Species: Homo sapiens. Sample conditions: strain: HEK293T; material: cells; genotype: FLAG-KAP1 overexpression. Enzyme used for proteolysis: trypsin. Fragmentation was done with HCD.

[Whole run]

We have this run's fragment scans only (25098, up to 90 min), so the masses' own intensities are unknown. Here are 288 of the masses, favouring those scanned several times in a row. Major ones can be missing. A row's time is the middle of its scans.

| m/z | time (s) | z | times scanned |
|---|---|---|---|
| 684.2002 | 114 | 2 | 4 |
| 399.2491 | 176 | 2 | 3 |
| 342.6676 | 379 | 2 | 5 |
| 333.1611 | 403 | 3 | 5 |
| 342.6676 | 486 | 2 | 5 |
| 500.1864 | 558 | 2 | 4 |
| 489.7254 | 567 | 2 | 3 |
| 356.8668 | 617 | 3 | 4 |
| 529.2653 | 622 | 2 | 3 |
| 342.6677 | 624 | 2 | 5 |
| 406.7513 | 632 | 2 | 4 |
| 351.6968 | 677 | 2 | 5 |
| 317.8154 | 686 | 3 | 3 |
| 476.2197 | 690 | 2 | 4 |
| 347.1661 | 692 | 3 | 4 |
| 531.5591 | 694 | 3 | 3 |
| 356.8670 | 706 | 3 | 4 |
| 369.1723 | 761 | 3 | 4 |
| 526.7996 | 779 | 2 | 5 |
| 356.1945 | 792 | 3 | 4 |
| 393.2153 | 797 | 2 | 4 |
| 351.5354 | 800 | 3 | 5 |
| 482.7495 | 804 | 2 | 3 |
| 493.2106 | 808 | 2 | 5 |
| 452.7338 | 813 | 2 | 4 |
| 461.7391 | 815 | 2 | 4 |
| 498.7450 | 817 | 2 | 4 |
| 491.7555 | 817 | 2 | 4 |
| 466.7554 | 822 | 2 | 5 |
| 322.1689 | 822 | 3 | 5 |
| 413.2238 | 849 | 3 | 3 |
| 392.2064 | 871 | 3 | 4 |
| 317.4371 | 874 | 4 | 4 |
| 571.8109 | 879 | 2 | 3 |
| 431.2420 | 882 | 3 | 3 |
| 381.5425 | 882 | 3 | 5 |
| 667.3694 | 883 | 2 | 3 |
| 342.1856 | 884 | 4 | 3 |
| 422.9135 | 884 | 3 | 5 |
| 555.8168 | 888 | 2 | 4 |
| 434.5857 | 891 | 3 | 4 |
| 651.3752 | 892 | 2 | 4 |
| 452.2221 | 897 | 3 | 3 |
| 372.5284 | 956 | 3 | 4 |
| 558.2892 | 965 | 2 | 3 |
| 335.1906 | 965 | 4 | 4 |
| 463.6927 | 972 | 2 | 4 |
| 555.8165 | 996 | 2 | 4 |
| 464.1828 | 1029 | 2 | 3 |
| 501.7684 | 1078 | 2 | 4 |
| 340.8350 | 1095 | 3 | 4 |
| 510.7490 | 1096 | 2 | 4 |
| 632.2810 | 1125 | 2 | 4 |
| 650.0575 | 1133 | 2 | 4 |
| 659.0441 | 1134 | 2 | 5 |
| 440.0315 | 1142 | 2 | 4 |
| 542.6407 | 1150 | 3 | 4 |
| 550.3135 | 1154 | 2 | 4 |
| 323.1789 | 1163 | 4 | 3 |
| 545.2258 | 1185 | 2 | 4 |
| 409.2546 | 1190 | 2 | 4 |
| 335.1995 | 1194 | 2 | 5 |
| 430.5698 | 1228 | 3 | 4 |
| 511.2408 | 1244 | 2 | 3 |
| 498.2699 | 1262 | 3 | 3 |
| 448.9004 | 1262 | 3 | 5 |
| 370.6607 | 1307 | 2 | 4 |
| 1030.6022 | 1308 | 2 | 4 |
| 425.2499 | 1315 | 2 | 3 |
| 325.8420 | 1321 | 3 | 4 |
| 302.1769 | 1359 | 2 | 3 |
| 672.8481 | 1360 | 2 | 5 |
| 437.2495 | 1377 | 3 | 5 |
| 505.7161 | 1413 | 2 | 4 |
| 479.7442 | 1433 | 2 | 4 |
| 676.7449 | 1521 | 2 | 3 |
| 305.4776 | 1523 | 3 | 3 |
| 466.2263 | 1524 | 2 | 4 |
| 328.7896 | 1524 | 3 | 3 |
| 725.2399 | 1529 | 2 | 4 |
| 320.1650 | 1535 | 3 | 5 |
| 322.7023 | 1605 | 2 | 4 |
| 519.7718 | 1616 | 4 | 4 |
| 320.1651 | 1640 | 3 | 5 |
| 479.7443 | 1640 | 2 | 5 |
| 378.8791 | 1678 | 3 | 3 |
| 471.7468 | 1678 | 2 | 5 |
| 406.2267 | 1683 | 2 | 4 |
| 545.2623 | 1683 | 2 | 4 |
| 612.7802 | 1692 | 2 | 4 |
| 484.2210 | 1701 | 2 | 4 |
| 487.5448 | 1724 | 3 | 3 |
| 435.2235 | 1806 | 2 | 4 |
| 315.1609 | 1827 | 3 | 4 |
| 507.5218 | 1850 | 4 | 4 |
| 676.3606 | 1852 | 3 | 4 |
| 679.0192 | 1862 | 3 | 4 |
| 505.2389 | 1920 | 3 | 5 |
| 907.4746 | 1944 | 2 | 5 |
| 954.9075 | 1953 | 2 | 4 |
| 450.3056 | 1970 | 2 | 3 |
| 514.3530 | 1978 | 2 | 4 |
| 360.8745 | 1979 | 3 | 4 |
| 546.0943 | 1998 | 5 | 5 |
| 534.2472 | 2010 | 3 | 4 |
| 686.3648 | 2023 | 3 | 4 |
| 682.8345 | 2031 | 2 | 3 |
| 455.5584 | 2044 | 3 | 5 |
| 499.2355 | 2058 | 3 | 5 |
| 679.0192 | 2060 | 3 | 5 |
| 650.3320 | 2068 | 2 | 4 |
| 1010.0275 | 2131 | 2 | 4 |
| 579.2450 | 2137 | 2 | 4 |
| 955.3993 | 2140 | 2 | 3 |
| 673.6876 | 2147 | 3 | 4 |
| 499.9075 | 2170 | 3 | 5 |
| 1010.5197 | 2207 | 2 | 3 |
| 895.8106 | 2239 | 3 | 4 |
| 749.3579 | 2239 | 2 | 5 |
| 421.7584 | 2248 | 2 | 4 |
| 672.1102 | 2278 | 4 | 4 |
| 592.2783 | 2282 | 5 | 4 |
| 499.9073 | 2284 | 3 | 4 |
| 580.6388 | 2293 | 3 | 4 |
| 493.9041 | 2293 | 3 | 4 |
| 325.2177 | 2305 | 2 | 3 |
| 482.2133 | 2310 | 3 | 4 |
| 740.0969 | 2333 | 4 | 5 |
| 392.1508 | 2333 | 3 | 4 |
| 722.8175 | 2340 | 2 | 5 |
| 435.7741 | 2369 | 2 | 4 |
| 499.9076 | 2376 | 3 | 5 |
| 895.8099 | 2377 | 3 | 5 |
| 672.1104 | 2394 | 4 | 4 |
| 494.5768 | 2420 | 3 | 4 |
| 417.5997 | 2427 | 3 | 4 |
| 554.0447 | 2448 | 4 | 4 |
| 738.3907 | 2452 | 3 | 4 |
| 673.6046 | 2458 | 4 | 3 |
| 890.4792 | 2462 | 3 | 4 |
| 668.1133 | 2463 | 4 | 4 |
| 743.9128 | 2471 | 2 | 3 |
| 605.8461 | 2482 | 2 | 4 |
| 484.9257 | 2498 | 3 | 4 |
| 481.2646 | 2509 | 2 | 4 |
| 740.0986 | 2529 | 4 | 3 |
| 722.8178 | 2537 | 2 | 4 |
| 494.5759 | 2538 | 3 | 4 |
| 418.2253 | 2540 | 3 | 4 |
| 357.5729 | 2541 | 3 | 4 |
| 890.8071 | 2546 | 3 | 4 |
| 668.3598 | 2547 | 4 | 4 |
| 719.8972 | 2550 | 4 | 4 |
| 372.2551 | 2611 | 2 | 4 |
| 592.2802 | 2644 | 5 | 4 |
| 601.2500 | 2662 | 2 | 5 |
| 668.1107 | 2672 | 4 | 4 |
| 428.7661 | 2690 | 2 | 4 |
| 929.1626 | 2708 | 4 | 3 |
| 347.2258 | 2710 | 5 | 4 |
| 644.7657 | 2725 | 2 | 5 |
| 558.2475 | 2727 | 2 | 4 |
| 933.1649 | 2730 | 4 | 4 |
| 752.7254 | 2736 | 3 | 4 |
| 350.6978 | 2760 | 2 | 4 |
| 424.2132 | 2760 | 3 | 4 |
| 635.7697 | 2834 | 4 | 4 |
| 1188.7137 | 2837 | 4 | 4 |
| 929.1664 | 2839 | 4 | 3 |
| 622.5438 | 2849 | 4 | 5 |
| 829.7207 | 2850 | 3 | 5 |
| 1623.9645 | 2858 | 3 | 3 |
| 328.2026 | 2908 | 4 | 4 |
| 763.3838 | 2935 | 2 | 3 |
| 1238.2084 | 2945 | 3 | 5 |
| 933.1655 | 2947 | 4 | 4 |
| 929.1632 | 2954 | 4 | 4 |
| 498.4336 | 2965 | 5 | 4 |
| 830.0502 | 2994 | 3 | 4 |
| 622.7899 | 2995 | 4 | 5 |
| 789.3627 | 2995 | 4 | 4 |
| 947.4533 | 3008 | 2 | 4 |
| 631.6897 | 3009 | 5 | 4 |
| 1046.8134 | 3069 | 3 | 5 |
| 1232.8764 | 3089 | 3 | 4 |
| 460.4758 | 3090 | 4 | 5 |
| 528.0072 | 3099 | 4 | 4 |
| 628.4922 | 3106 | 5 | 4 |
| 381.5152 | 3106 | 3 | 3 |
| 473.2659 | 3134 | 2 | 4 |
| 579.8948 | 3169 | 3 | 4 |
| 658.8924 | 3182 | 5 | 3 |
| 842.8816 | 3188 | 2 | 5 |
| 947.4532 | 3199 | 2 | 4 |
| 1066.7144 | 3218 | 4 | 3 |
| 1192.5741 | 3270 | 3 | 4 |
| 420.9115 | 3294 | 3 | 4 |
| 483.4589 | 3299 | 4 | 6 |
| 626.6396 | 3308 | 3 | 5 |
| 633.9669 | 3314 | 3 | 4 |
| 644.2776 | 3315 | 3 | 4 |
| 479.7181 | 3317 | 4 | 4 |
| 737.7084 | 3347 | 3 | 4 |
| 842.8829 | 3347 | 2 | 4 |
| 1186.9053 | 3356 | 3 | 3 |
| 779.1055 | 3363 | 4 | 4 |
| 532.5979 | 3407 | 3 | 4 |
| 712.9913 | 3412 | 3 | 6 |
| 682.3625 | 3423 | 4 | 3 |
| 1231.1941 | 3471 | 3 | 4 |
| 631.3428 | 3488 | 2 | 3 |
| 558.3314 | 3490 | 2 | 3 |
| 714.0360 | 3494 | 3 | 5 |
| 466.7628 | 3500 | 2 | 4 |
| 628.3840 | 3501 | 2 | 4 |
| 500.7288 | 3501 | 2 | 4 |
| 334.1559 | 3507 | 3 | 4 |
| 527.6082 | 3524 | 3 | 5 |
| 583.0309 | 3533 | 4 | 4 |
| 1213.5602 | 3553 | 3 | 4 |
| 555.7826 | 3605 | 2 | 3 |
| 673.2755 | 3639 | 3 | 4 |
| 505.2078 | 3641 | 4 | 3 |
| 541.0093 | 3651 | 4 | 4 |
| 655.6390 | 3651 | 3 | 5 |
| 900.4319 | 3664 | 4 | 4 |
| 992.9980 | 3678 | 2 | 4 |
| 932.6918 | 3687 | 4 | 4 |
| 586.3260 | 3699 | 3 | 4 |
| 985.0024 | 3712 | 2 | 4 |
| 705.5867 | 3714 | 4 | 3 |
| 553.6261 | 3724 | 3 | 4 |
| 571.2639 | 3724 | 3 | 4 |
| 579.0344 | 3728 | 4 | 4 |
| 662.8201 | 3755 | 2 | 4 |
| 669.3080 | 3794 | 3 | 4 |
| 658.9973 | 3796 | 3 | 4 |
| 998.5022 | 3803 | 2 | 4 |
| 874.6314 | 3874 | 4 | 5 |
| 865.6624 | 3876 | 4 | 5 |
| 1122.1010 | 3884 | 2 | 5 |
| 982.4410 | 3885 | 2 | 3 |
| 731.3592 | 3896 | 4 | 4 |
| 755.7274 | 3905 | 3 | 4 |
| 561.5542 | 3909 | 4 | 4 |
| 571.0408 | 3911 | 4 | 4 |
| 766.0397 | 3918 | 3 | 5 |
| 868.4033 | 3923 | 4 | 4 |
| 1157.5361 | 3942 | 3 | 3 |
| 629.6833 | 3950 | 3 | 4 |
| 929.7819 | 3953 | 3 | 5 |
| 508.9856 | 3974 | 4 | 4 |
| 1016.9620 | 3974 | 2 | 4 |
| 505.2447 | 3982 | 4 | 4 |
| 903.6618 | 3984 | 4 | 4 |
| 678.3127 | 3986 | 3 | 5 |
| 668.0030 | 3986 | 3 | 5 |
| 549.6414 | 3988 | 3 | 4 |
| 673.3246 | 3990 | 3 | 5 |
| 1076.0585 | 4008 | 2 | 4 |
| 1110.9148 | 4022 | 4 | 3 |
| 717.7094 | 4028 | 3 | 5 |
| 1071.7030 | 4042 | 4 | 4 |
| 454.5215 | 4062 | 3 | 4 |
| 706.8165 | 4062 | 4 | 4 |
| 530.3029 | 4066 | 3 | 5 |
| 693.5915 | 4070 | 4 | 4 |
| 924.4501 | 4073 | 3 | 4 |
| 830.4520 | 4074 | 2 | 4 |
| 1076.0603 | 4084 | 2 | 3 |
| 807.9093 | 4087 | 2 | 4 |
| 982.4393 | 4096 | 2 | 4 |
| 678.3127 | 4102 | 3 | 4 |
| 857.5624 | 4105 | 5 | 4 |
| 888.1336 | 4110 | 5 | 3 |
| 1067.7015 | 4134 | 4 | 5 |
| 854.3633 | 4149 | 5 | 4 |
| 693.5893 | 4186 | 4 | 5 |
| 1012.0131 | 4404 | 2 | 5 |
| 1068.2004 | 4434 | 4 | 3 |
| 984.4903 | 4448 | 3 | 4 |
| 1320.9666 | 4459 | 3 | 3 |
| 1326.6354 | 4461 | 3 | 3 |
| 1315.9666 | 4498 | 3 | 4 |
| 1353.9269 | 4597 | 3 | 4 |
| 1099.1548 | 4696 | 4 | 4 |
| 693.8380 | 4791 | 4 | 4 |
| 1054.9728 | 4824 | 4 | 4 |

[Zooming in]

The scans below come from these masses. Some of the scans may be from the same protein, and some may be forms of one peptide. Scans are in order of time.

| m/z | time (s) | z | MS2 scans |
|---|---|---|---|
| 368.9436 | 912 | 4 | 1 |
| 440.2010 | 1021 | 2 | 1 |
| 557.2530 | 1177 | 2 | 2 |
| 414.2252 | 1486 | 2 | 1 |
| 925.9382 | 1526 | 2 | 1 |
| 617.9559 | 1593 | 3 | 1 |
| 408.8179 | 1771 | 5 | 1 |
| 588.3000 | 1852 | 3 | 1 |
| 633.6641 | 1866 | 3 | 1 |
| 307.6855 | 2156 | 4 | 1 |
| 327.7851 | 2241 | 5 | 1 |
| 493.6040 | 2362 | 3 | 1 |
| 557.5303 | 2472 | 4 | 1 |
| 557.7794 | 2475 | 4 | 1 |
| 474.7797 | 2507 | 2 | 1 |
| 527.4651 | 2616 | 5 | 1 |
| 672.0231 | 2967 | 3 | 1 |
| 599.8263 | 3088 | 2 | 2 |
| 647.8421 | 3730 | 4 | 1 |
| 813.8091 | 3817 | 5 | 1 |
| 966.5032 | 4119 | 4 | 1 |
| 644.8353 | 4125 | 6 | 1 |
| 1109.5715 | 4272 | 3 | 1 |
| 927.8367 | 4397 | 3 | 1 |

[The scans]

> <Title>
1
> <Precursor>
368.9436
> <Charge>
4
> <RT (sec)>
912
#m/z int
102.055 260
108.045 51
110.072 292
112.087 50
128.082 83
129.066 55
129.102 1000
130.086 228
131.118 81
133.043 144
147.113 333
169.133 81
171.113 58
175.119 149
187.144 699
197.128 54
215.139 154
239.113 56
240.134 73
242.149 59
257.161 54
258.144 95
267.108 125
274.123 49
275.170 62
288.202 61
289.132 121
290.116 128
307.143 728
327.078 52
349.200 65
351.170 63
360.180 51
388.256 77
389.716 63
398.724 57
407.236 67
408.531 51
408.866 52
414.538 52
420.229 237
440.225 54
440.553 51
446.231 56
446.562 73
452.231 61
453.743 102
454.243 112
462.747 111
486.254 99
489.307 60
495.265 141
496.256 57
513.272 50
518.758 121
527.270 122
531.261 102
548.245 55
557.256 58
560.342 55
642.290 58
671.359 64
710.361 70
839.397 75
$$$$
Fragment assignments: y1 +K at 147.113; y2 +C[Carbamidomethyl] at 307.143; y3 +L at 420.229; b2 +TI at 215.139; b8^2 at 462.747; b9^2 +E at 527.270; y1-H2O at 129.102; y1-NH3 at 130.086; y2-H2O at 289.132; y2-NH3 at 290.116; y4-H2O at 531.261; y9-NH3^2 at 557.256; b2-H2O at 197.128; b7-H2O^2 at 389.716; b8-H2O^2 at 453.743; b9-NH3^2 at 518.758; a2 at 187.144; int TH at 239.113; int KQ at 257.161; int LC[Carbamidomethyl] at 274.123; int KQTH at 495.265; imm E at 102.055; imm H at 110.072; imm C(cam) at 133.043; b8-H2O^2 iso1 at 454.243
Leading candidate: TIKQTHSQELC[Carbamidomethyl]K (99%)
Source protein: Kinesin-like protein KIF11 (KIF11, P52732)

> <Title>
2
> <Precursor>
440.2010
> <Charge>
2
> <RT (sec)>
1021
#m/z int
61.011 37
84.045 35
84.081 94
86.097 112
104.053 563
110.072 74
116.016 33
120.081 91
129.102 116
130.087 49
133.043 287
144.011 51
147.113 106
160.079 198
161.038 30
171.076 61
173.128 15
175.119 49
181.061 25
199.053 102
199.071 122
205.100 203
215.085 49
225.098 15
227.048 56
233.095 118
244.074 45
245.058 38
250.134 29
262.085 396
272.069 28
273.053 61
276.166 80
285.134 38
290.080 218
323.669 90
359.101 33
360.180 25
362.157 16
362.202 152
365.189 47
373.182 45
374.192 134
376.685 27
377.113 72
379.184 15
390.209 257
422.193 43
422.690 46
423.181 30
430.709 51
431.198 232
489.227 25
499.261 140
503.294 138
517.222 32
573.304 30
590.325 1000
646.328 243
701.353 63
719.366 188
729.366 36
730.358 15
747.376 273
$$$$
Fragment assignments: y1 +R at 175.119; y2 +T at 276.166; y3 +N at 390.209; y4 +L at 503.294; y5 +S at 590.325; y6 +E at 719.366; b2 +C[Carbamidomethyl]E at 290.080; b3 +S at 377.113; y3-NH3 at 373.182; y5-NH3 at 573.304; y6-H2O at 701.353; b2-H2O at 272.069; b3-H2O at 359.101; a1 at 133.043; a2 at 262.085; precursor-H2O^2 at 431.198; imm E-H2O at 84.045; imm L/I at 86.097
Leading candidate: C[Carbamidomethyl]ESLNTR (99%)
Source protein: Kinesin-like protein KIF11 (KIF11, P52732)
Likely also present: MTFHSQK, charge 2, m/z 439.71; its peaks: y1 at 147.113; b2 at 233.095; y3 at 362.202; y4 at 499.261; b4 at 517.222; y5 at 646.328; y6 at 747.376

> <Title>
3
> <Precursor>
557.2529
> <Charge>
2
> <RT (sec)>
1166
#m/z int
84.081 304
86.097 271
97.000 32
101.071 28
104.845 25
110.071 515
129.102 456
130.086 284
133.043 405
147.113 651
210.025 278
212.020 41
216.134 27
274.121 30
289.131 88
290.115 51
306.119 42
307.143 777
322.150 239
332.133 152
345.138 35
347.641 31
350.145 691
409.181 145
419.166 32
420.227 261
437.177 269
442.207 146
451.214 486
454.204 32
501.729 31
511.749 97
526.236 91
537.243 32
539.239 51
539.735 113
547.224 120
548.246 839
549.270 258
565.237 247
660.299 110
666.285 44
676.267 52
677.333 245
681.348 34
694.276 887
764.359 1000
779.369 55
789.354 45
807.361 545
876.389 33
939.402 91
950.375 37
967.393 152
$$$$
Compared with scan 1, the neutral mass is about 359.25 Da lighter. The peaks in common include that scan's y1, y2 and y3. Shifted by that mass, divided by the ion's charge: scan 1's b9^2 to 347.641 (b6^2 here).
Fragment assignments: y1 +K at 147.113; y2 +C[Carbamidomethyl] at 307.143; y3 +L at 420.227; y4 +E at 549.270; y5 +Q at 677.333; y6 +S at 764.359; y7^2 +H at 451.214; b3 +[Gln->pyro-Glu]-QTH at 350.145; b4 +S at 437.177; b5 +Q at 565.237; b6 +E at 694.276; b6^2 at 347.641; b7 +L at 807.361; b8 +C[Carbamidomethyl] at 967.393; y1-H2O at 129.102; y1-NH3 at 130.086; y2-H2O at 289.131; y2-NH3 at 290.115; y5-NH3 at 660.299; y7-H2O^2 at 442.207; b3-H2O at 332.133; b4-H2O at 419.166; b5-H2O at 547.224; b6-H2O at 676.267; b7-H2O at 789.354; a3 at 322.150; a4 at 409.181; a5 at 537.243; a6 at 666.285; a7 at 779.369; a8 at 939.402; precursor-H2O^2 at 548.246; int LC[Carbamidomethyl] at 274.121; int SQE at 345.138; int THSQ at 454.204; imm K-NH3 at 84.081; imm L/I at 86.097; imm Q at 101.071; imm H at 110.071; imm C(cam) at 133.043
Leading candidate: [Gln->pyro-Glu]-QTHSQELC[Carbamidomethyl]K (99%)
Source protein: Kinesin-like protein KIF11 (KIF11, P52732)

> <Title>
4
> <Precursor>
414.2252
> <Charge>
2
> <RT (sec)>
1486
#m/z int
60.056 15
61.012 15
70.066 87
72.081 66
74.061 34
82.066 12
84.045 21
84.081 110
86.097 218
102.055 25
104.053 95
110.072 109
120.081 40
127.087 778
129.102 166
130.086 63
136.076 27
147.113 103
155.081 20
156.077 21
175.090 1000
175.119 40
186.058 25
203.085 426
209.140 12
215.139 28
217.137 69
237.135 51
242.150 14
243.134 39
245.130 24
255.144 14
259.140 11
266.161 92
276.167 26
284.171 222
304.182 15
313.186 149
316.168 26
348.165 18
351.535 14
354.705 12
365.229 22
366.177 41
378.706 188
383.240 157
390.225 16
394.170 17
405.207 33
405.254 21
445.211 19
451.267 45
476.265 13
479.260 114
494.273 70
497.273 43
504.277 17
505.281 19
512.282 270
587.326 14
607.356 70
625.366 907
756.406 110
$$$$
Fragment assignments: y1 +K at 147.113; y2 +H at 284.171; y3 +V at 383.240; y4 +E at 512.282; y5 +L at 625.366; y5^2 at 313.186; y6 +M at 756.406; y6^2 at 378.706; b2 +AM at 203.085; b3 +L at 316.168; b4 +E at 445.211; y1-H2O at 129.102; y1-NH3 at 130.086; y2-H2O at 266.161; y3-H2O at 365.229; y4-H2O at 494.273; y5-H2O at 607.356; y5-H2O^2 at 304.182; a2 at 175.090; int VH-CO at 209.140; int LE-CO at 215.139; int ML-CO at 217.137; int VH at 237.135; int LE at 243.134; int ML at 245.130; int EVH-H2O at 348.165; int EVH at 366.177; int LEVH at 479.260; imm V at 72.081; imm E-H2O at 84.045; imm K-NH3 at 84.081; imm L/I at 86.097; imm E at 102.055; imm M at 104.053; imm H at 110.072
Leading candidate: AMLEVHK (99%)
Source protein: Kinesin-like protein KIF11 (KIF11, P52732)

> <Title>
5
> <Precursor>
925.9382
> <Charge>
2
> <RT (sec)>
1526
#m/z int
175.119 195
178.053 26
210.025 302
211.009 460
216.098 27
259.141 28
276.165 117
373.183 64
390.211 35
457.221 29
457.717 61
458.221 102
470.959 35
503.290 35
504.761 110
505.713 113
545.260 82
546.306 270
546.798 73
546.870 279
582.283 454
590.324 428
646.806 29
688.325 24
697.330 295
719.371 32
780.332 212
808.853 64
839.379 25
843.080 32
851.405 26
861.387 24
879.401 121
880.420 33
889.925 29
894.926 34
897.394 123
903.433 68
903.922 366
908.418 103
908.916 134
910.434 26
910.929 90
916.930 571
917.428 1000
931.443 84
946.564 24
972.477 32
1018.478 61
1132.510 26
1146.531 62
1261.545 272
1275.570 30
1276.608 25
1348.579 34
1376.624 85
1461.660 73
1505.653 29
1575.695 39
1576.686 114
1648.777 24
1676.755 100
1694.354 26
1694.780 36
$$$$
Compared with scan 2, the neutral mass is about 971.47 Da heavier. The peaks in common include that scan's y1, y2, y3, y4, y5 and y6. Moved by the same mass: that scan's b2 to 1261.545 (b10 here), b3 to 1348.579 (b11 here).
Fragment assignments: y1 +R at 175.119; y2 +T at 276.165; y3 +N at 390.211; y4 +L at 503.290; y5 +S at 590.324; y6 +E at 719.371; y7 +C[Carbamidomethyl] at 879.401; y9^2 +QR at 582.283; y10^2 +E at 646.806; y11^2 +T at 697.330; b4 at 458.221; b6 +TE at 688.325; b8 +QR at 972.477; b9 +C[Carbamidomethyl] at 1132.510; b10 +E at 1261.545; b11 +S at 1348.579; b12 +L at 1461.660; b13 +N at 1575.695; b14 +T at 1676.755; y2-NH3 at 259.141; y3-NH3 at 373.183; y7-H2O at 861.387; y8-NH3 at 1018.478; y9-NH3 at 1146.531; y10-NH3 at 1275.570; y11-NH3 at 1376.624; y12-NH3 at 1505.653; precursor-H2O^2 at 916.930; precursor-NH3^2 at 917.428; int SQ at 216.098
Leading candidate: ISQETEQRC[Carbamidomethyl]ESLNTR (99%)
Source protein: Kinesin-like protein KIF11 (KIF11, P52732)

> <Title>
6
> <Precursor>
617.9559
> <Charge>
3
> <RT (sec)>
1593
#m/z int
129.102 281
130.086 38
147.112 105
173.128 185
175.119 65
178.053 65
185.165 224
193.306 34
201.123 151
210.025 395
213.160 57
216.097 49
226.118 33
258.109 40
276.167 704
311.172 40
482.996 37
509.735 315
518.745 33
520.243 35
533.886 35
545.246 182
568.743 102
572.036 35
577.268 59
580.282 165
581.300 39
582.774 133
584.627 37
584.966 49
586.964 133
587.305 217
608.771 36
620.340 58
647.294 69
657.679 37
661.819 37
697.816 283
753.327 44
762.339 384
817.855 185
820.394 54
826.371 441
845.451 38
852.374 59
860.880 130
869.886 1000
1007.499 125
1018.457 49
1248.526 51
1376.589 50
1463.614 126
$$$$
Compared with scan 5, this peptide measures about 0.98 Da heavier. Recurring here: that scan's y1 and y2. Moved by the same mass, divided by the ion's charge: scan 5's y9^2 to 582.774, y10^2 to 647.294, y11^2 to 697.816.
Fragment assignments: y1 +R at 175.119; y2 +T at 276.167; y8^2 at 518.745; y9^2 +Q at 582.774; y10^2 +E at 647.294; y11^2 +T at 697.816; y12^2 +E at 762.339; y13^2 +Q at 826.371; y14^2 +S at 869.886; b2 +IS at 201.123; y8-H2O^2 at 509.735; y13-NH3^2 at 817.855; y14-H2O^2 at 860.880; b3-H2O at 311.172; a2 at 173.128; int SQ at 216.097; int QE at 258.109
Leading candidate: ISQETEQRC[Carbamidomethyl]ESLN[Deamidated]TR (98%)
Source protein: Kinesin-like protein KIF11 (KIF11, P52732)

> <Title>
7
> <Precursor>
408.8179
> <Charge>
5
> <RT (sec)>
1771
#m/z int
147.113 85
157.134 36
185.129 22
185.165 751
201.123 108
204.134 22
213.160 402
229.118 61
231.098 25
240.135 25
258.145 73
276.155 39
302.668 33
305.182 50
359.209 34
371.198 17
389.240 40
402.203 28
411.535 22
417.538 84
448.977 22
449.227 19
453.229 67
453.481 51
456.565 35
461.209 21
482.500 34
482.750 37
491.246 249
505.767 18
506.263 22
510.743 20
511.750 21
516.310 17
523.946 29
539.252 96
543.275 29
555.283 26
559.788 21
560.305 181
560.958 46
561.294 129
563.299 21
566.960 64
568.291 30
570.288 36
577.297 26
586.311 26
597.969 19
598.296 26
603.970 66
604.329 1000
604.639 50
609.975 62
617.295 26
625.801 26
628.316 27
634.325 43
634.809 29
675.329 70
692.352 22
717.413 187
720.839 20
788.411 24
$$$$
Fragment assignments: y1 +K at 147.113; y2 +E at 276.155; y3 +L at 389.240; y5 +GN at 560.305; y6 +N[Deamidated] at 675.329; y7 +L at 788.411; y10^2 +SDK at 559.788; y11^2 +H at 628.316; y14^3 +SVK at 523.946; y15^3 +E at 566.960; y16^3 +E at 609.975; b2 +LV at 213.160; y2-H2O at 258.145; y5-NH3 at 543.275; b4-H2O at 453.229; a2 at 185.165
Leading candidate: LVEESVKHSDKLN[Deamidated]GNLEK (95%); alternatively LVEESVKHSDKLNGN[Deamidated]LEK (5%)
The site of the modification is ambiguous.
Source protein: Kinesin-like protein KIF11 (KIF11, P52732)

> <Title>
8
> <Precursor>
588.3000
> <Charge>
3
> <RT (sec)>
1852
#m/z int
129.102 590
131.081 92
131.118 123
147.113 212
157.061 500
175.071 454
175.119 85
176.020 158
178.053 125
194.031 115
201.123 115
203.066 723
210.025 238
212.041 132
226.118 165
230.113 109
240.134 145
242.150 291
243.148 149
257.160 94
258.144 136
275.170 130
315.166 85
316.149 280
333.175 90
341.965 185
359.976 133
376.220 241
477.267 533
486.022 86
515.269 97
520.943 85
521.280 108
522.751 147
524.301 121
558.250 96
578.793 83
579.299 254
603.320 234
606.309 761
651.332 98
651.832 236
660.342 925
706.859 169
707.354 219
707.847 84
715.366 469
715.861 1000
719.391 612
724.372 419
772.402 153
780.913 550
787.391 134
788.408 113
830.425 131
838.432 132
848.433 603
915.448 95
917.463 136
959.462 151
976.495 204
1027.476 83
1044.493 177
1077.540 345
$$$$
Fragment assignments: y1 +K at 147.113; y2 +Q at 275.170; y3 +T at 376.220; y4 +T at 477.267; y5 +E at 606.309; y6 +L at 719.391; y7 +E at 848.433; y8 +Q at 976.495; y9 +T at 1077.540; y10^2 +K at 603.320; y11^2 +N at 660.342; y12^2 +Q at 724.372; y13^2 +L at 780.913; y13^3 at 520.943; y14^2 +D at 838.432; b2 +SD at 203.066; b3 +L at 316.149; b5 +QN at 558.250; b7 +KT at 787.391; b8 +Q at 915.448; b9 +E at 1044.493; b9^2 at 522.751; b10^2 +L at 579.299; y1-H2O at 129.102; y2-H2O at 257.160; y2-NH3 at 258.144; y7-H2O at 830.425; y8-NH3 at 959.462; y11-H2O^2 at 651.332; y11-NH3^2 at 651.832; y12-H2O^2 at 715.366; y12-NH3^2 at 715.861; y13-NH3^2 at 772.402; b9-NH3 at 1027.476; a2 at 175.071; int TQ at 230.113; int LQ at 242.150; y13^3 iso1 at 521.280
Leading candidate: SDLQNKTQELETTQK (99%)
Source protein: Kinesin-like protein KIF11 (KIF11, P52732)

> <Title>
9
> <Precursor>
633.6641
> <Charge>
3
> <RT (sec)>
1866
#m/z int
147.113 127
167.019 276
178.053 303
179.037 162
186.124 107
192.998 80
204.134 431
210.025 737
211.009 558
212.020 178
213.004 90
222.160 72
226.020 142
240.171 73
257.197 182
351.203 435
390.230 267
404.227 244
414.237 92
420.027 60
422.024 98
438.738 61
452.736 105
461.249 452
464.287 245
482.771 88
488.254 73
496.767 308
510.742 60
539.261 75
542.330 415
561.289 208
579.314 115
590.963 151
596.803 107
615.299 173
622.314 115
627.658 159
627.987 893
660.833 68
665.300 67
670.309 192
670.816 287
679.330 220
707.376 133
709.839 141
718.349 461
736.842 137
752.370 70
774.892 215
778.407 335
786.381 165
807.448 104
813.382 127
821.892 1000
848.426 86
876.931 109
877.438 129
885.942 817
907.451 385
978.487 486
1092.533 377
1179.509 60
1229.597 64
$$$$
Fragment assignments: y1 +K at 147.113; y2 +G at 204.134; y3 +F at 351.203; y4 +I at 464.287; y5 +D at 579.314; y6 +Q at 707.376; y7 +A at 778.407; y8 +E at 907.451; y9 +A at 978.487; y10 +N at 1092.533; y11 +H at 1229.597; y11^2 at 615.299; y12^2 +Q at 679.330; y13^2 +D at 736.842; y14^2 +V at 786.381; y15^2 +A at 821.892; y16^2 +K at 885.942; y16^3 at 590.963; b2 +KK at 257.197; b5 +AVD at 542.330; b7 +QH at 807.448; b7^2 at 404.227; b8^2 +N at 461.249; b9^2 +A at 496.767; b10^2 +E at 561.289; b11^2 +A at 596.803; b12^2 +Q at 660.833; b13^2 +D at 718.349; b14^2 +I at 774.892; b15^2 +F at 848.426; b16^2 +G at 876.931; y2-H2O at 186.124; y12-NH3^2 at 670.816; y15-NH3^2 at 813.382; b2-NH3 at 240.171; b8-NH3^2 at 452.736; b9-NH3^2 at 488.254; b13-NH3^2 at 709.839; precursor-H2O^3 at 627.658; precursor-NH3^3 at 627.987; int KAVD at 414.237; b16^2 iso1 at 877.438
Leading candidate: KKAVDQHNAEAQDIFGK (99%)
Source protein: Kinesin-like protein KIF11 (KIF11, P52732)

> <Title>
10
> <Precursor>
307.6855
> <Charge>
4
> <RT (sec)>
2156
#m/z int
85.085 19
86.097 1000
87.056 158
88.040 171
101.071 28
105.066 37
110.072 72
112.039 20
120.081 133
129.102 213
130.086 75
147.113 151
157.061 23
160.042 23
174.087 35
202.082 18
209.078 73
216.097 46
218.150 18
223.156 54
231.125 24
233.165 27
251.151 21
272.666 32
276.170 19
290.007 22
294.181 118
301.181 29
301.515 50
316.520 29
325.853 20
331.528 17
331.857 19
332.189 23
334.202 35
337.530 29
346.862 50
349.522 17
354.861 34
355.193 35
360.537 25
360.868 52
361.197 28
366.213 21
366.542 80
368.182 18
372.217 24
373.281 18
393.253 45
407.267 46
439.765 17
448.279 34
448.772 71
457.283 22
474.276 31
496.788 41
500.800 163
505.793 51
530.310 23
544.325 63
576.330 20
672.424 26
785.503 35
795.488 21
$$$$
Fragment assignments: y1 +K at 147.113; y2 +F at 294.181; y3 +I at 407.267; y4 +H at 544.325; y4^2 at 272.666; y5 +K at 672.424; y6 +L at 785.503; y6^2 at 393.253; y7^2 +Q at 457.283; y8^2 +S at 500.800; y8^3 at 334.202; y9^3 +N at 372.217; y1-H2O at 129.102; y1-NH3 at 130.086; y2-H2O at 276.170; y7-NH3^2 at 448.772; int NS-CO at 174.087; int NS at 202.082; int SQ at 216.097; int HI-CO at 223.156; int HI at 251.151; imm L/I at 86.097; imm N at 87.056; imm Q at 101.071; imm H at 110.072; imm F at 120.081
Leading candidate: INSQLKHIFK (99%)
Source protein: Kinesin-like protein KIF11 (KIF11, P52732)

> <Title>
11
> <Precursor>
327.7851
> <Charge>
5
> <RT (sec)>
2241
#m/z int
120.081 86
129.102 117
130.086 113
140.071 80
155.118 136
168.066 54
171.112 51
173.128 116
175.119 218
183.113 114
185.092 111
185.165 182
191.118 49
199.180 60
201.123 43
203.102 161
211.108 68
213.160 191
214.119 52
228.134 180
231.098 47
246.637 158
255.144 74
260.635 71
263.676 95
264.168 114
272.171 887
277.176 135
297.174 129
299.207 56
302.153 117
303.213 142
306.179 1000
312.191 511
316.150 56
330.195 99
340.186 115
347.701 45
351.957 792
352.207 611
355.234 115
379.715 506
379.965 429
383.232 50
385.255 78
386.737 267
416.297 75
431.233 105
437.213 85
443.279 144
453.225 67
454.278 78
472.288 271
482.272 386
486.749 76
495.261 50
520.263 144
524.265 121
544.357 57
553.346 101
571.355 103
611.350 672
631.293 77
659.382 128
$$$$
Fragment assignments: y1 +R at 175.119; y2 +K at 303.213; y3 +L at 416.297; y4 +Q at 544.357; y5 +D at 659.382; y5^2 at 330.195; y6^2 +L at 386.737; y7^2 +L at 443.279; b2 +TE at 231.098; y4-NH3^2 at 264.168; a2 at 203.102
Leading candidate: TEPREHLLDQLKR (90%)
Source protein: Kinesin-like protein KIF11 (KIF11, P52732)

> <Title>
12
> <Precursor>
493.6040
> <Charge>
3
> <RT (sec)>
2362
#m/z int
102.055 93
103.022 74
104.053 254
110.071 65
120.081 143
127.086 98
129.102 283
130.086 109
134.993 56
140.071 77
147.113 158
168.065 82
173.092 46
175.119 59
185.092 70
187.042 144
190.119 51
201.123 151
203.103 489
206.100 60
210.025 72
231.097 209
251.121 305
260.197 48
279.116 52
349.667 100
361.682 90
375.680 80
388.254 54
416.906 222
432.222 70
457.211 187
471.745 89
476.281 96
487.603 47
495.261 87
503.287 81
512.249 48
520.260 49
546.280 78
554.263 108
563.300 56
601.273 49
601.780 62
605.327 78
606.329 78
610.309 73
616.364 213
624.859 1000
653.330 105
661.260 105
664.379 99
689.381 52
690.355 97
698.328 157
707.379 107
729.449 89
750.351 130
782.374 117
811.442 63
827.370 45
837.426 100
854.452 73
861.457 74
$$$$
Against scan 11, this peptide measures about 156.10 Da lighter. The peaks in common include scan 11's b2. Shifted by that mass: scan 11's y2 to 147.113 (y1 here), y3 to 260.197 (y2 here), y4 to 388.254 (y3 here), y5 to 503.287 (y4 here).
Fragment assignments: y1 +K at 147.113; y2 +L at 260.197; y3 +Q at 388.254; y4 +D at 503.287; y5 +L at 616.364; y6 +L at 729.449; y10^2 at 624.859; y10^3 at 416.906; y11^2 +E at 689.381; b2 +TE at 231.097; b6 at 750.351; b6^2 at 375.680; b7^2 +L at 432.222; b9^2 +LD at 546.280; b10^2 +Q at 610.309; y1-H2O at 129.102; y1-NH3 at 130.086; a2 at 203.103; precursor-H2O^3 at 487.603; int EPRE at 512.249; int PREH at 520.260; imm E at 102.055; imm H at 110.071
Leading candidate: TEPREHLLDQLK (99%)
Source protein: Kinesin-like protein KIF11 (KIF11, P52732)

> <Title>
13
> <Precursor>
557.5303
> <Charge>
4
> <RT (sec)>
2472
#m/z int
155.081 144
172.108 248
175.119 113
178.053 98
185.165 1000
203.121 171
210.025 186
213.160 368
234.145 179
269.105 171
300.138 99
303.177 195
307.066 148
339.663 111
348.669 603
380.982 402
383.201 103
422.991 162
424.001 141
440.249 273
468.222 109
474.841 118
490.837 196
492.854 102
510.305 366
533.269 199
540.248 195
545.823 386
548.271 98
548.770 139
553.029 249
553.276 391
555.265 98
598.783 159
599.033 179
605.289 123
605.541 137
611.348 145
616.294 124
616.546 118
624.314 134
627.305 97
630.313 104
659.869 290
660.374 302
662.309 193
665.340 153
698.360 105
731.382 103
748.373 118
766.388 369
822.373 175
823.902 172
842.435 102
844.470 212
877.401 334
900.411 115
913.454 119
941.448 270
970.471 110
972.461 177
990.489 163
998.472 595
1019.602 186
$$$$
Fragment assignments: y1 +R at 175.119; y2 +Q at 303.177; y4 +TE at 533.269; y5 +E at 662.309; y7 +SQ at 877.401; y8 +I at 990.489; y10^2 +EK at 624.314; y13^2 +GNL at 766.388; y14^2 +N[Deamidated] at 823.902; b4 at 468.222; b6^2 +LN[Deamidated] at 348.669; b10^2 at 555.265; b6-H2O^2 at 339.663; precursor-H2O^4 at 553.029; precursor-NH3^4 at 553.276
Leading candidate: HSDKLN[Deamidated]GNLEKISQETEQR (98%)
Source protein: Kinesin-like protein KIF11 (KIF11, P52732)

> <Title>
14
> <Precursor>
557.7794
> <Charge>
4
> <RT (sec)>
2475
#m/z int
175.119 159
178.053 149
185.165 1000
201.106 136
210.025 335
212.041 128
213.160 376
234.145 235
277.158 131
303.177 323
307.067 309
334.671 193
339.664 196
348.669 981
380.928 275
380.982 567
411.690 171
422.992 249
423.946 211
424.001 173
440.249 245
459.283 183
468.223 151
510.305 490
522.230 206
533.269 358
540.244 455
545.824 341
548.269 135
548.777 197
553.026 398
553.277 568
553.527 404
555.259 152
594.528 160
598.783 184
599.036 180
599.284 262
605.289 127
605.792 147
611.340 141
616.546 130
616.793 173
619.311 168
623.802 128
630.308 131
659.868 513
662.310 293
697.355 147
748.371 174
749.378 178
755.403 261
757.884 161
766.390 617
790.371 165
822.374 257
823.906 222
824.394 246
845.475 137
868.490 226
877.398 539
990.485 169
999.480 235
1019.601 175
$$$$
Fragment assignments: y1 +R at 175.119; y2 +Q at 303.177; y4 +TE at 533.269; y5 +E at 662.310; y6 +Q at 790.371; y7 +S at 877.398; y8 +I at 990.485; y13^2 at 766.390; y14^2 +N[Deamidated] at 823.906; y18^3 at 697.355; b4 at 468.223; b6^2 +LN[Deamidated] at 348.669; b10^2 at 555.259; b11^2 +K at 619.311; y13-NH3^2 at 757.884; b6-H2O^2 at 339.664; precursor-H2O^4 at 553.026; precursor-NH3^4 at 553.277; precursor-NH3^4 iso1 at 553.527
Leading candidate: HSDKLN[Deamidated]GNLEKISQETEQR at M+1 (90%)
Source protein: Kinesin-like protein KIF11 (KIF11, P52732)

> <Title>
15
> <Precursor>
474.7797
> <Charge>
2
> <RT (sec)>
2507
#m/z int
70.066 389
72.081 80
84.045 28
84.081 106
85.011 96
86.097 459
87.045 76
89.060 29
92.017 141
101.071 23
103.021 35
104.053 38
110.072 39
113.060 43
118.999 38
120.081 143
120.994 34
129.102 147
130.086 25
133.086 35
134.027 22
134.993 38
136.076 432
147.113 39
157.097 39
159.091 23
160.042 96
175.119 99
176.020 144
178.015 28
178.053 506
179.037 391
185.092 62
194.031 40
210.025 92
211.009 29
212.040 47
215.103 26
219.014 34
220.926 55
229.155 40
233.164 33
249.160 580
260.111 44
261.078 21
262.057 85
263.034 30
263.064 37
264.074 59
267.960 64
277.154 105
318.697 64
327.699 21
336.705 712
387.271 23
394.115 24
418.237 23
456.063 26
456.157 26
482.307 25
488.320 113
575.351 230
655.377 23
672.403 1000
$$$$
Fragment assignments: y1 +R at 175.119; y3 +LV at 387.271; y4 +T at 488.320; y5 +S at 575.351; y6 +P at 672.403; y6^2 at 336.705; y7^2 +Y at 418.237; b2 +LY at 277.154; y6-NH3 at 655.377; y6-H2O^2 at 327.699; a2 at 249.160; int PS-CO at 157.097; int PS at 185.092; imm P at 70.066; imm V at 72.081; imm L/I at 86.097; imm Y at 136.076
Leading candidate: LYPSTLVR (99%)
Source protein: Kinesin-like protein KIF11 (KIF11, P52732)

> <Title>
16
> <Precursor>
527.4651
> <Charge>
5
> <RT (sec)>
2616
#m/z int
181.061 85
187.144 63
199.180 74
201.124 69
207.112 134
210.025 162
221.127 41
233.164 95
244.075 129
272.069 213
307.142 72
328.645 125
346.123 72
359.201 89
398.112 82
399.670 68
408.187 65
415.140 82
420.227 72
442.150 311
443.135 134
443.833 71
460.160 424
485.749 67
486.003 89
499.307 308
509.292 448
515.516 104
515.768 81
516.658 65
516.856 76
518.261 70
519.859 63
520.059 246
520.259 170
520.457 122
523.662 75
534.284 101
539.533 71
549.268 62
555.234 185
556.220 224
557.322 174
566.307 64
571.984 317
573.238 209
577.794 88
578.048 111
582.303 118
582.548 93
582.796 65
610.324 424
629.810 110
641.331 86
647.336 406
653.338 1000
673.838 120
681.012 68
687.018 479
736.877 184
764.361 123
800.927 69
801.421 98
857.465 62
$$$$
Fragment assignments: y2 +C[Carbamidomethyl]K at 307.142; y3 +L at 420.227; y4 +E at 549.268; y6 +SQ at 764.361; y10^2 at 629.810; y12^2 +TI at 736.877; y13^2 +K at 800.927; y13^3 at 534.284; y14^2 +L at 857.465; y14^3 at 571.984; y15^3 +D at 610.324; y16^3 +E at 653.338; y17^3 +T at 687.018; b4 at 460.160; b5 +L at 573.238; b2-NH3 at 272.069; b4-H2O at 442.150; b4-NH3 at 443.135; b5-H2O at 555.234; b5-NH3 at 556.220; precursor-NH3^5 at 523.662; int TED at 346.123
Leading candidate: QC[Carbamidomethyl]GNLTEDLKTIKQTHSQELC[Carbamidomethyl]K at M+2 (99%)
Source protein: Kinesin-like protein KIF11 (KIF11, P52732)

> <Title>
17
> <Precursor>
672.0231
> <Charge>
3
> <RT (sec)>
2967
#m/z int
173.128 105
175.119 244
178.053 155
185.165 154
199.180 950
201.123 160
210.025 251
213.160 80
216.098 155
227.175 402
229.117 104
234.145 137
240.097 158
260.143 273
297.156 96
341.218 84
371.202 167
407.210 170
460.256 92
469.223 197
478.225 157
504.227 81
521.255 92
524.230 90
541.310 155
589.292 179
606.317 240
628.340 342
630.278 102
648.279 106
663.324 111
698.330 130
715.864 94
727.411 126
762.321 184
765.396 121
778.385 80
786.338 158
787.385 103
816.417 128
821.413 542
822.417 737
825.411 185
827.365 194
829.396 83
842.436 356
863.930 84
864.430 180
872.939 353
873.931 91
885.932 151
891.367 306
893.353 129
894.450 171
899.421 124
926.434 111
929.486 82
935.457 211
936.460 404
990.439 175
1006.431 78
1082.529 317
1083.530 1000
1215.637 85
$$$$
Fragment assignments: y2 +SK at 234.145; y3 +H at 371.202; y5 +GL at 541.310; y6 +S at 628.340; y7 +V at 727.411; y8 +D at 842.436; y11 +TTK[Carbamyl] at 1215.637; y16^2 at 894.450; b2 +LL at 227.175; b3 +N at 341.218; y8-NH3 at 825.411; y14-NH3^2 at 778.385; y16-NH3^2 at 885.932; a2 at 199.180
Leading candidate: LLNTVEETTK[Carbamyl]DVSGLHSK (75%)
Source protein: Kinesin-like protein KIF11 (KIF11, P52732), if the peptide is right

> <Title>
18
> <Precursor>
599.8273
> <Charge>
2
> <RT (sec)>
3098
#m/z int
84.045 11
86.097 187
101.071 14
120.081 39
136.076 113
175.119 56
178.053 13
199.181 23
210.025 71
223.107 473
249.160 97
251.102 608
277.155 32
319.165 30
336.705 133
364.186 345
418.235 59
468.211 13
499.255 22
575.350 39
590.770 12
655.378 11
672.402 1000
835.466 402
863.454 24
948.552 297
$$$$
Compared with scan 15, the neutral mass is about 250.10 Da heavier. Recurring here: scan 15's y1, y5, y6, y6^2 and y7^2.
Fragment assignments: y1 +R at 175.119; y5 at 575.350; y6 +P at 672.402; y6^2 at 336.705; y7 +Y at 835.466; y7^2 at 418.235; y8 +L at 948.552; b2 +SY at 251.102; b3 +L at 364.186; y6-NH3 at 655.378; a2 at 223.107; int YL-CO at 249.160; int YL at 277.155; imm L/I at 86.097; imm Y at 136.076
Leading candidate: SYLYPSTLVR (99%)
Source protein: Kinesin-like protein KIF11 (KIF11, P52732)

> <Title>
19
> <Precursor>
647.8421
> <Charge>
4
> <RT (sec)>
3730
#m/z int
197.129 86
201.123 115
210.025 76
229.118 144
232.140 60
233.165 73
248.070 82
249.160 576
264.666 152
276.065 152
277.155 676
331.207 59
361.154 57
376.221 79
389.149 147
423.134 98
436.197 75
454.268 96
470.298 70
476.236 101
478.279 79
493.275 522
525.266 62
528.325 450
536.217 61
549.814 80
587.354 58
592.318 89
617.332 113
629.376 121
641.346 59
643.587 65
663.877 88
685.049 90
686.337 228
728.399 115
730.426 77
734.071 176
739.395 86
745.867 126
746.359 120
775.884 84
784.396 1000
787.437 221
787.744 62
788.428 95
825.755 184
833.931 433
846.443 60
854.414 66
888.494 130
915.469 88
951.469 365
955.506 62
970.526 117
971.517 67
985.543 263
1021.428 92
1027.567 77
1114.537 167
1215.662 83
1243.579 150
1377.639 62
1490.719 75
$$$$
Fragment assignments: y4 at 528.325; y4^2 at 264.666; y5 +T at 629.376; y6 +T at 730.426; y7 +G at 787.437; y8 +T at 888.494; y9 +P at 985.543; y9^2 at 493.275; y10^2 +I at 549.814; y12^2 +LD at 663.877; y17^2 at 970.526; y18^3 +L at 685.049; y19^3 +F at 734.071; y21^3 +N[Deamidated]C[Carbamidomethyl] at 825.755; b2 +LN[Deamidated] at 229.118; b3 +C[Carbamidomethyl] at 389.149; b4 +F at 536.217; b8 at 1021.428; b12 at 1490.719; b12^2 at 745.867; a2 at 201.123; a3 at 361.154; precursor-NH3^4 at 643.587; int N[Deamidated]C[Carbamidomethyl]F at 423.134; int DLKL at 470.298
Leading candidate: LN[Deamidated]C[Carbamidomethyl]FLEQDLKLDIPTGTTPQRK (98%)
Source protein: Kinesin-like protein KIF11 (KIF11, P52732)

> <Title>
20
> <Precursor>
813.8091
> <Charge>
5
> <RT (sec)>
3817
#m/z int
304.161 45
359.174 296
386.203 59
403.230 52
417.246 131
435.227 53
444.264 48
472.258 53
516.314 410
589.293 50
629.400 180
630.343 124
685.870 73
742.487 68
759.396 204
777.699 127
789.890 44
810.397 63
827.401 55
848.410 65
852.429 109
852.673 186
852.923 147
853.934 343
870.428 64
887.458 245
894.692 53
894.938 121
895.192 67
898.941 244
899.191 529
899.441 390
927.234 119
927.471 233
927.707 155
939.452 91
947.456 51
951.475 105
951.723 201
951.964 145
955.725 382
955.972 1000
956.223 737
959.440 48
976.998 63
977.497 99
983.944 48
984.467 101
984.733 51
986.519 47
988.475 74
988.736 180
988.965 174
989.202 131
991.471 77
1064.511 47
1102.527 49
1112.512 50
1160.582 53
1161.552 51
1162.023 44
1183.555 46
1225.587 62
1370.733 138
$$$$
Fragment assignments: y3 +QQK at 403.230; y4 +I at 516.314; y7 +QEN at 887.458; y8 +V at 986.519; y10 +SS at 1160.582; y12 +PL at 1370.733; y12^2 at 685.870; b3 +LMN at 359.174; b4 +L at 472.258; b6 +WT at 759.396; b27^3 at 1102.527; b29^3 +EN at 1183.555; y3-NH3 at 386.203; y7-H2O^2 at 435.227; b7-H2O at 870.428; a4 at 444.264
Leading candidate: LMNLWTERFC[Carbamidomethyl]ALEEKC[Carbamidomethyl]ENIQKPLSSVQENIQQK at M+1 (85%)
Source protein: Kinesin-like protein KIF11 (KIF11, P52732)

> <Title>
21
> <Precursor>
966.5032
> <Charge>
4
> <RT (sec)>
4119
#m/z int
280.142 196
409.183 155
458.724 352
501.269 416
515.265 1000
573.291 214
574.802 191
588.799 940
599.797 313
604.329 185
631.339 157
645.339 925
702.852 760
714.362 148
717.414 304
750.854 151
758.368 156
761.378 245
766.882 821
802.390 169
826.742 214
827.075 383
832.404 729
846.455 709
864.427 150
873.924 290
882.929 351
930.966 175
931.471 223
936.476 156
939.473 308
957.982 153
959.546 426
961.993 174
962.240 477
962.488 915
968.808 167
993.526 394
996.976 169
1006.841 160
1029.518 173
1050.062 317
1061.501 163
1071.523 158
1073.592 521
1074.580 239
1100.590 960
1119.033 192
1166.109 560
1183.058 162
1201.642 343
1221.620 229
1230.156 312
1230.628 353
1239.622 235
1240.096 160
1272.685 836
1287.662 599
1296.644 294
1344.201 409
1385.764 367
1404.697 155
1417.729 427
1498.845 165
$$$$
Fragment assignments: y5 at 604.329; y6 +L at 717.414; y7 +E at 846.455; y8 +L at 959.546; y9 +N at 1073.592; y10 +Q at 1201.642; y11 +A at 1272.685; y12 +I at 1385.764; y13 +L at 1498.845; y17^2 at 993.526; y18^2 +I at 1050.062; y19^2 +T at 1100.590; y20^2 +M at 1166.109; y21^2 +Q at 1230.156; y22^2 +D at 1287.662; y23^2 +L at 1344.201; y24^2 +F at 1417.729; b3 +AAH at 280.142; b4 +E at 409.183; b7 +KQH at 802.390; b8^2 +N at 458.724; b9 +I at 1029.518; b9^2 at 515.265; b10^2 +F at 588.799; b11^2 +L at 645.339; b12 +D at 1404.697; b12^2 at 702.852; b13^2 +Q at 766.882; b14^2 +M at 832.404; b15^2 +T at 882.929; b16^2 +I at 939.473; b17^2 +D at 996.976; b18^2 +E at 1061.501; b19^2 +D at 1119.033; b20^2 +K at 1183.058; b21^2 +L at 1239.622; b21^3 at 826.742; b22^3 +I at 864.427; b25^3 +AQN at 968.808; y21-NH3^2 at 1221.620; b13-NH3^2 at 758.368; b15-H2O^2 at 873.924; b16-NH3^2 at 930.966; precursor-H2O^4 at 961.993; precursor-NH3^4 at 962.240; b21^3 iso1 at 827.075; b16-NH3^2 iso1 at 931.471; precursor-NH3^4 iso1 at 962.488
Leading candidate: AAHEKQHNIFLDQMTIDEDKLIAQNLELNETIK (90%)
Source protein: Kinesin-like protein KIF11 (KIF11, P52732)

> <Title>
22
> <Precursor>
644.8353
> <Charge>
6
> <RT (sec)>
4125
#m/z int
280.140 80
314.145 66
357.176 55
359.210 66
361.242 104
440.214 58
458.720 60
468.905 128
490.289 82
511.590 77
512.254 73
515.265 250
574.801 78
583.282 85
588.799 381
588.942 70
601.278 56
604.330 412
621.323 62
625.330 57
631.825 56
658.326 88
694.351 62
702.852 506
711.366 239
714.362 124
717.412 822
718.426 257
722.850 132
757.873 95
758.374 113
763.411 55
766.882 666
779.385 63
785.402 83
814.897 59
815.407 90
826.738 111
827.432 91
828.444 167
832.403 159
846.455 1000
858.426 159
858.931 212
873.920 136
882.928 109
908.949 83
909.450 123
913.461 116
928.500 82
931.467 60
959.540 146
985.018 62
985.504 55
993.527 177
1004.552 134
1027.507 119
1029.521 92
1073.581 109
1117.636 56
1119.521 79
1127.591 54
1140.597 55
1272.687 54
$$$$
Fragment assignments: y3 +TIK at 361.242; y4 +E at 490.289; y5 +N at 604.330; y6 +L at 717.412; y6^2 at 359.210; y7 +E at 846.455; y8 +L at 959.540; y9 +N at 1073.581; y11 +AQ at 1272.687; y17^2 at 993.527; b3 +AAH at 280.140; b8^2 at 458.720; b9 +I at 1029.521; b9^2 at 515.265; b10^2 +F at 588.799; b12^2 +LD at 702.852; b12^3 at 468.905; b13^2 +Q at 766.882; b13^3 at 511.590; b14^2 +M at 832.403; b15^2 +T at 882.928; b21^3 at 826.738; y7-H2O at 828.444; y17-NH3^2 at 985.018; b13-H2O^2 at 757.873; b13-NH3^2 at 758.374; b15-H2O^2 at 873.920; int AQN at 314.145; int LDQ at 357.176
Leading candidate: AAHEKQHNIFLDQMTIDEDKLIAQNLELNETIK at M+1 (99%)
Source protein: Kinesin-like protein KIF11 (KIF11, P52732)

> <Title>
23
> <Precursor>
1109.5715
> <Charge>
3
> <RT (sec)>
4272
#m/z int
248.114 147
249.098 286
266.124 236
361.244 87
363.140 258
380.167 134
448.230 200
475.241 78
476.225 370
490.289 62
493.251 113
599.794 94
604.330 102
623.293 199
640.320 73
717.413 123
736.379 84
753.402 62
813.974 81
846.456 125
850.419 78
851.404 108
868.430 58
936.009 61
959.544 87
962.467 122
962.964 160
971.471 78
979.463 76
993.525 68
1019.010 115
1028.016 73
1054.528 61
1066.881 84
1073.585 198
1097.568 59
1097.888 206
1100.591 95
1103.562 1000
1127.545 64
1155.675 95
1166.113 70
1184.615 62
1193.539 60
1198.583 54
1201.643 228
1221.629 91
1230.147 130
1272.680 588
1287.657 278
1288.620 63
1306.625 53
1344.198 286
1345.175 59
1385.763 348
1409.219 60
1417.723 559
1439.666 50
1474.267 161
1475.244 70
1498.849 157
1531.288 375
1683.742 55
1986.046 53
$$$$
Compared with scan 21, this peptide measures about 536.29 Da lighter. Recurring here: scan 21's y13, y17^2, y19^2, y20^2, y21^2, y22^2, y23^2 and y24^2. Moved by the same mass, divided by the ion's charge: scan 21's b21^2 to 971.471 (b16^2 here).
Fragment assignments: y3 +TIK at 361.244; y4 +E at 490.289; y5 +N at 604.330; y6 +L at 717.413; y7 +E at 846.456; y8 +L at 959.544; y9 +N at 1073.585; y10 +Q at 1201.643; y11 +A at 1272.680; y12 +I at 1385.763; y13 +L at 1498.849; y14^2 +K at 813.974; y16^2 +ED at 936.009; y17 +D at 1986.046; y17^2 at 993.525; y19^2 +TI at 1100.591; y20^2 +M at 1166.113; y21^2 +Q at 1230.147; y22^2 +D at 1287.657; y23^2 +L at 1344.198; y24^2 +F at 1417.723; y25^2 +I at 1474.267; y26^2 +N at 1531.288; y27^3 +H at 1066.881; b2 +QH at 266.124; b3 +N at 380.167; b4 +I at 493.251; b5 +F at 640.320; b6 +L at 753.402; b7 +D at 868.430; b16^2 at 971.471; b17^2 +I at 1028.016; y10-NH3 at 1184.615; y21-NH3^2 at 1221.629; y24-NH3^2 at 1409.219; b2-H2O at 248.114; b2-NH3 at 249.098; b3-NH3 at 363.140; b4-H2O at 475.241; b4-NH3 at 476.225; b5-NH3 at 623.293; b6-NH3 at 736.379; b7-H2O at 850.419; b7-NH3 at 851.404; b8-NH3 at 979.463; b12-NH3 at 1439.666; b14-NH3 at 1683.742; b16-H2O^2 at 962.467; b16-NH3^2 at 962.964; b17-H2O^2 at 1019.010; b18-H2O^2 at 1054.528; precursor-H2O^3 at 1103.562
Leading candidate: QHNIFLDQMTIDEDKLIAQNLELNETIK (99%)
Source protein: Kinesin-like protein KIF11 (KIF11, P52732)

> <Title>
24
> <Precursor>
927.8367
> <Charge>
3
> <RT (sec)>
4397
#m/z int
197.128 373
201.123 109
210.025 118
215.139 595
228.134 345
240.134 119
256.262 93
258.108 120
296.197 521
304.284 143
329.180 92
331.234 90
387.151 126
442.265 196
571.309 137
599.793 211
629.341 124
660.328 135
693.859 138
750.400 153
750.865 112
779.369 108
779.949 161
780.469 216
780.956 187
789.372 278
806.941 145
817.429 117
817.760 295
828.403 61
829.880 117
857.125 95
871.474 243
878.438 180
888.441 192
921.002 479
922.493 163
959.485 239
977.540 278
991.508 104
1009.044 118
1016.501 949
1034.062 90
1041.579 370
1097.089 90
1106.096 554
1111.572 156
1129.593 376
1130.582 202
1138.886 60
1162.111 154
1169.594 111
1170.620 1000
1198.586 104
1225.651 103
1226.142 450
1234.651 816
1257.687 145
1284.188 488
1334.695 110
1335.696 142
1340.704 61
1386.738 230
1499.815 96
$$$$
Fragment assignments: y5 at 660.328; y6 +E at 789.372; y7 +V at 888.441; y8 +A at 959.485; y9 +G at 1016.501; y10 +I at 1129.593; y11 +K at 1257.687; y11^2 at 629.341; y12 +E at 1386.738; y12^2 at 693.859; y13 +I at 1499.815; y13^2 at 750.400; y14^2 +L at 806.941; y15^2 +E at 871.474; y16^2 +V at 921.002; y17^2 +I at 977.540; y18^2 +Q at 1041.579; y19^2 +E at 1106.096; y20^2 +E at 1170.620; y21^2 +Q at 1234.651; y22^2 +V at 1284.188; y23^2 +T at 1334.695; b2 +LT at 215.139; b4 +VQ at 442.265; b5 +E at 571.309; b7 +EQ at 828.403; b10 +IVE at 1169.594; y10-H2O at 1111.572; y19-H2O^2 at 1097.089; y20-NH3^2 at 1162.111; y21-H2O^2 at 1225.651; y21-NH3^2 at 1226.142; b2-H2O at 197.128; b3-H2O at 296.197; int TV at 201.123; int VQ at 228.134; int QE at 258.108; int TVQ at 329.180; int QEE at 387.151
Leading candidate: LTVQEEQIVELIEKIGAVEEELNR (99%)
Source protein: Kinesin-like protein KIF11 (KIF11, P52732)

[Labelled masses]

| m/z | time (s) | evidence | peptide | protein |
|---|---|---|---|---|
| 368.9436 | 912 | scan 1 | TIKQTHSQELC[Carbamidomethyl]K | KIF11 |
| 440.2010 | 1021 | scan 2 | C[Carbamidomethyl]ESLNTR | KIF11 |
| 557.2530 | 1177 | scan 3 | [Gln->pyro-Glu]-QTHSQELC[Carbamidomethyl]K | KIF11 |
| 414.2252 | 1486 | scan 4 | AMLEVHK | KIF11 |
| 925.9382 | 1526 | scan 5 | ISQETEQRC[Carbamidomethyl]ESLNTR | KIF11 |
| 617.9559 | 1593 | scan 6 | ISQETEQRC[Carbamidomethyl]ESLN[Deamidated]TR | KIF11 |
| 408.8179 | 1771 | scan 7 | LVEESVKHSDKLN[Deamidated]GNLEK (site uncertain) | KIF11 |
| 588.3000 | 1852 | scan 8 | SDLQNKTQELETTQK | KIF11 |
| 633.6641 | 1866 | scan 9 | KKAVDQHNAEAQDIFGK | KIF11 |
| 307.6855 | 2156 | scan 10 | INSQLKHIFK | KIF11 |
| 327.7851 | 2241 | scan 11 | TEPREHLLDQLKR | KIF11 |
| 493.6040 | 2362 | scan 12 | TEPREHLLDQLK | KIF11 |
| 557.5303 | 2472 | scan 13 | HSDKLN[Deamidated]GNLEKISQETEQR | KIF11 |
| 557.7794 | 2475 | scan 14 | HSDKLN[Deamidated]GNLEKISQETEQR at M+1 | KIF11 |
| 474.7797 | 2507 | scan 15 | LYPSTLVR | KIF11 |
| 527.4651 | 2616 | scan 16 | QC[Carbamidomethyl]GNLTEDLKTIKQTHSQELC[Carbamidomethyl]K at M+2 | KIF11 |
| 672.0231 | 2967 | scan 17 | LLNTVEETTK[Carbamyl]DVSGLHSK (uncertain) | KIF11, if the peptide is right |
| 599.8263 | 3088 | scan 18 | SYLYPSTLVR | KIF11 |
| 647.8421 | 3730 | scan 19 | LN[Deamidated]C[Carbamidomethyl]FLEQDLKLDIPTGTTPQRK | KIF11 |
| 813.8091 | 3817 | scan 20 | LMNLWTERFC[Carbamidomethyl]ALEEKC[Carbamidomethyl]ENIQKPLSSVQENIQQK at M+1 | KIF11 |
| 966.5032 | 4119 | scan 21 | AAHEKQHNIFLDQMTIDEDKLIAQNLELNETIK | KIF11 |
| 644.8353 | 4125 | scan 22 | AAHEKQHNIFLDQMTIDEDKLIAQNLELNETIK at M+1 | KIF11 |
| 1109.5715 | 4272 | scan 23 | QHNIFLDQMTIDEDKLIAQNLELNETIK | KIF11 |
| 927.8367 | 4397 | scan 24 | LTVQEEQIVELIEKIGAVEEELNR | KIF11 |

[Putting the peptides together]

- Scans 1, 2, 3, 4, 5, 6, 7, 8, 9, 10, 11, 12, 13, 14, 15, 16, 18, 19, 20, 21, 22, 23 and 24: 20 peptides of Kinesin-like protein KIF11 (KIF11, P52732). These scans cover residues 412-435, 452-466, 520-536, 558-564, 650-659, 703-757, 793-825, 871-903 and 909-953 of its 1056 residues. Scan 17 may belong here too.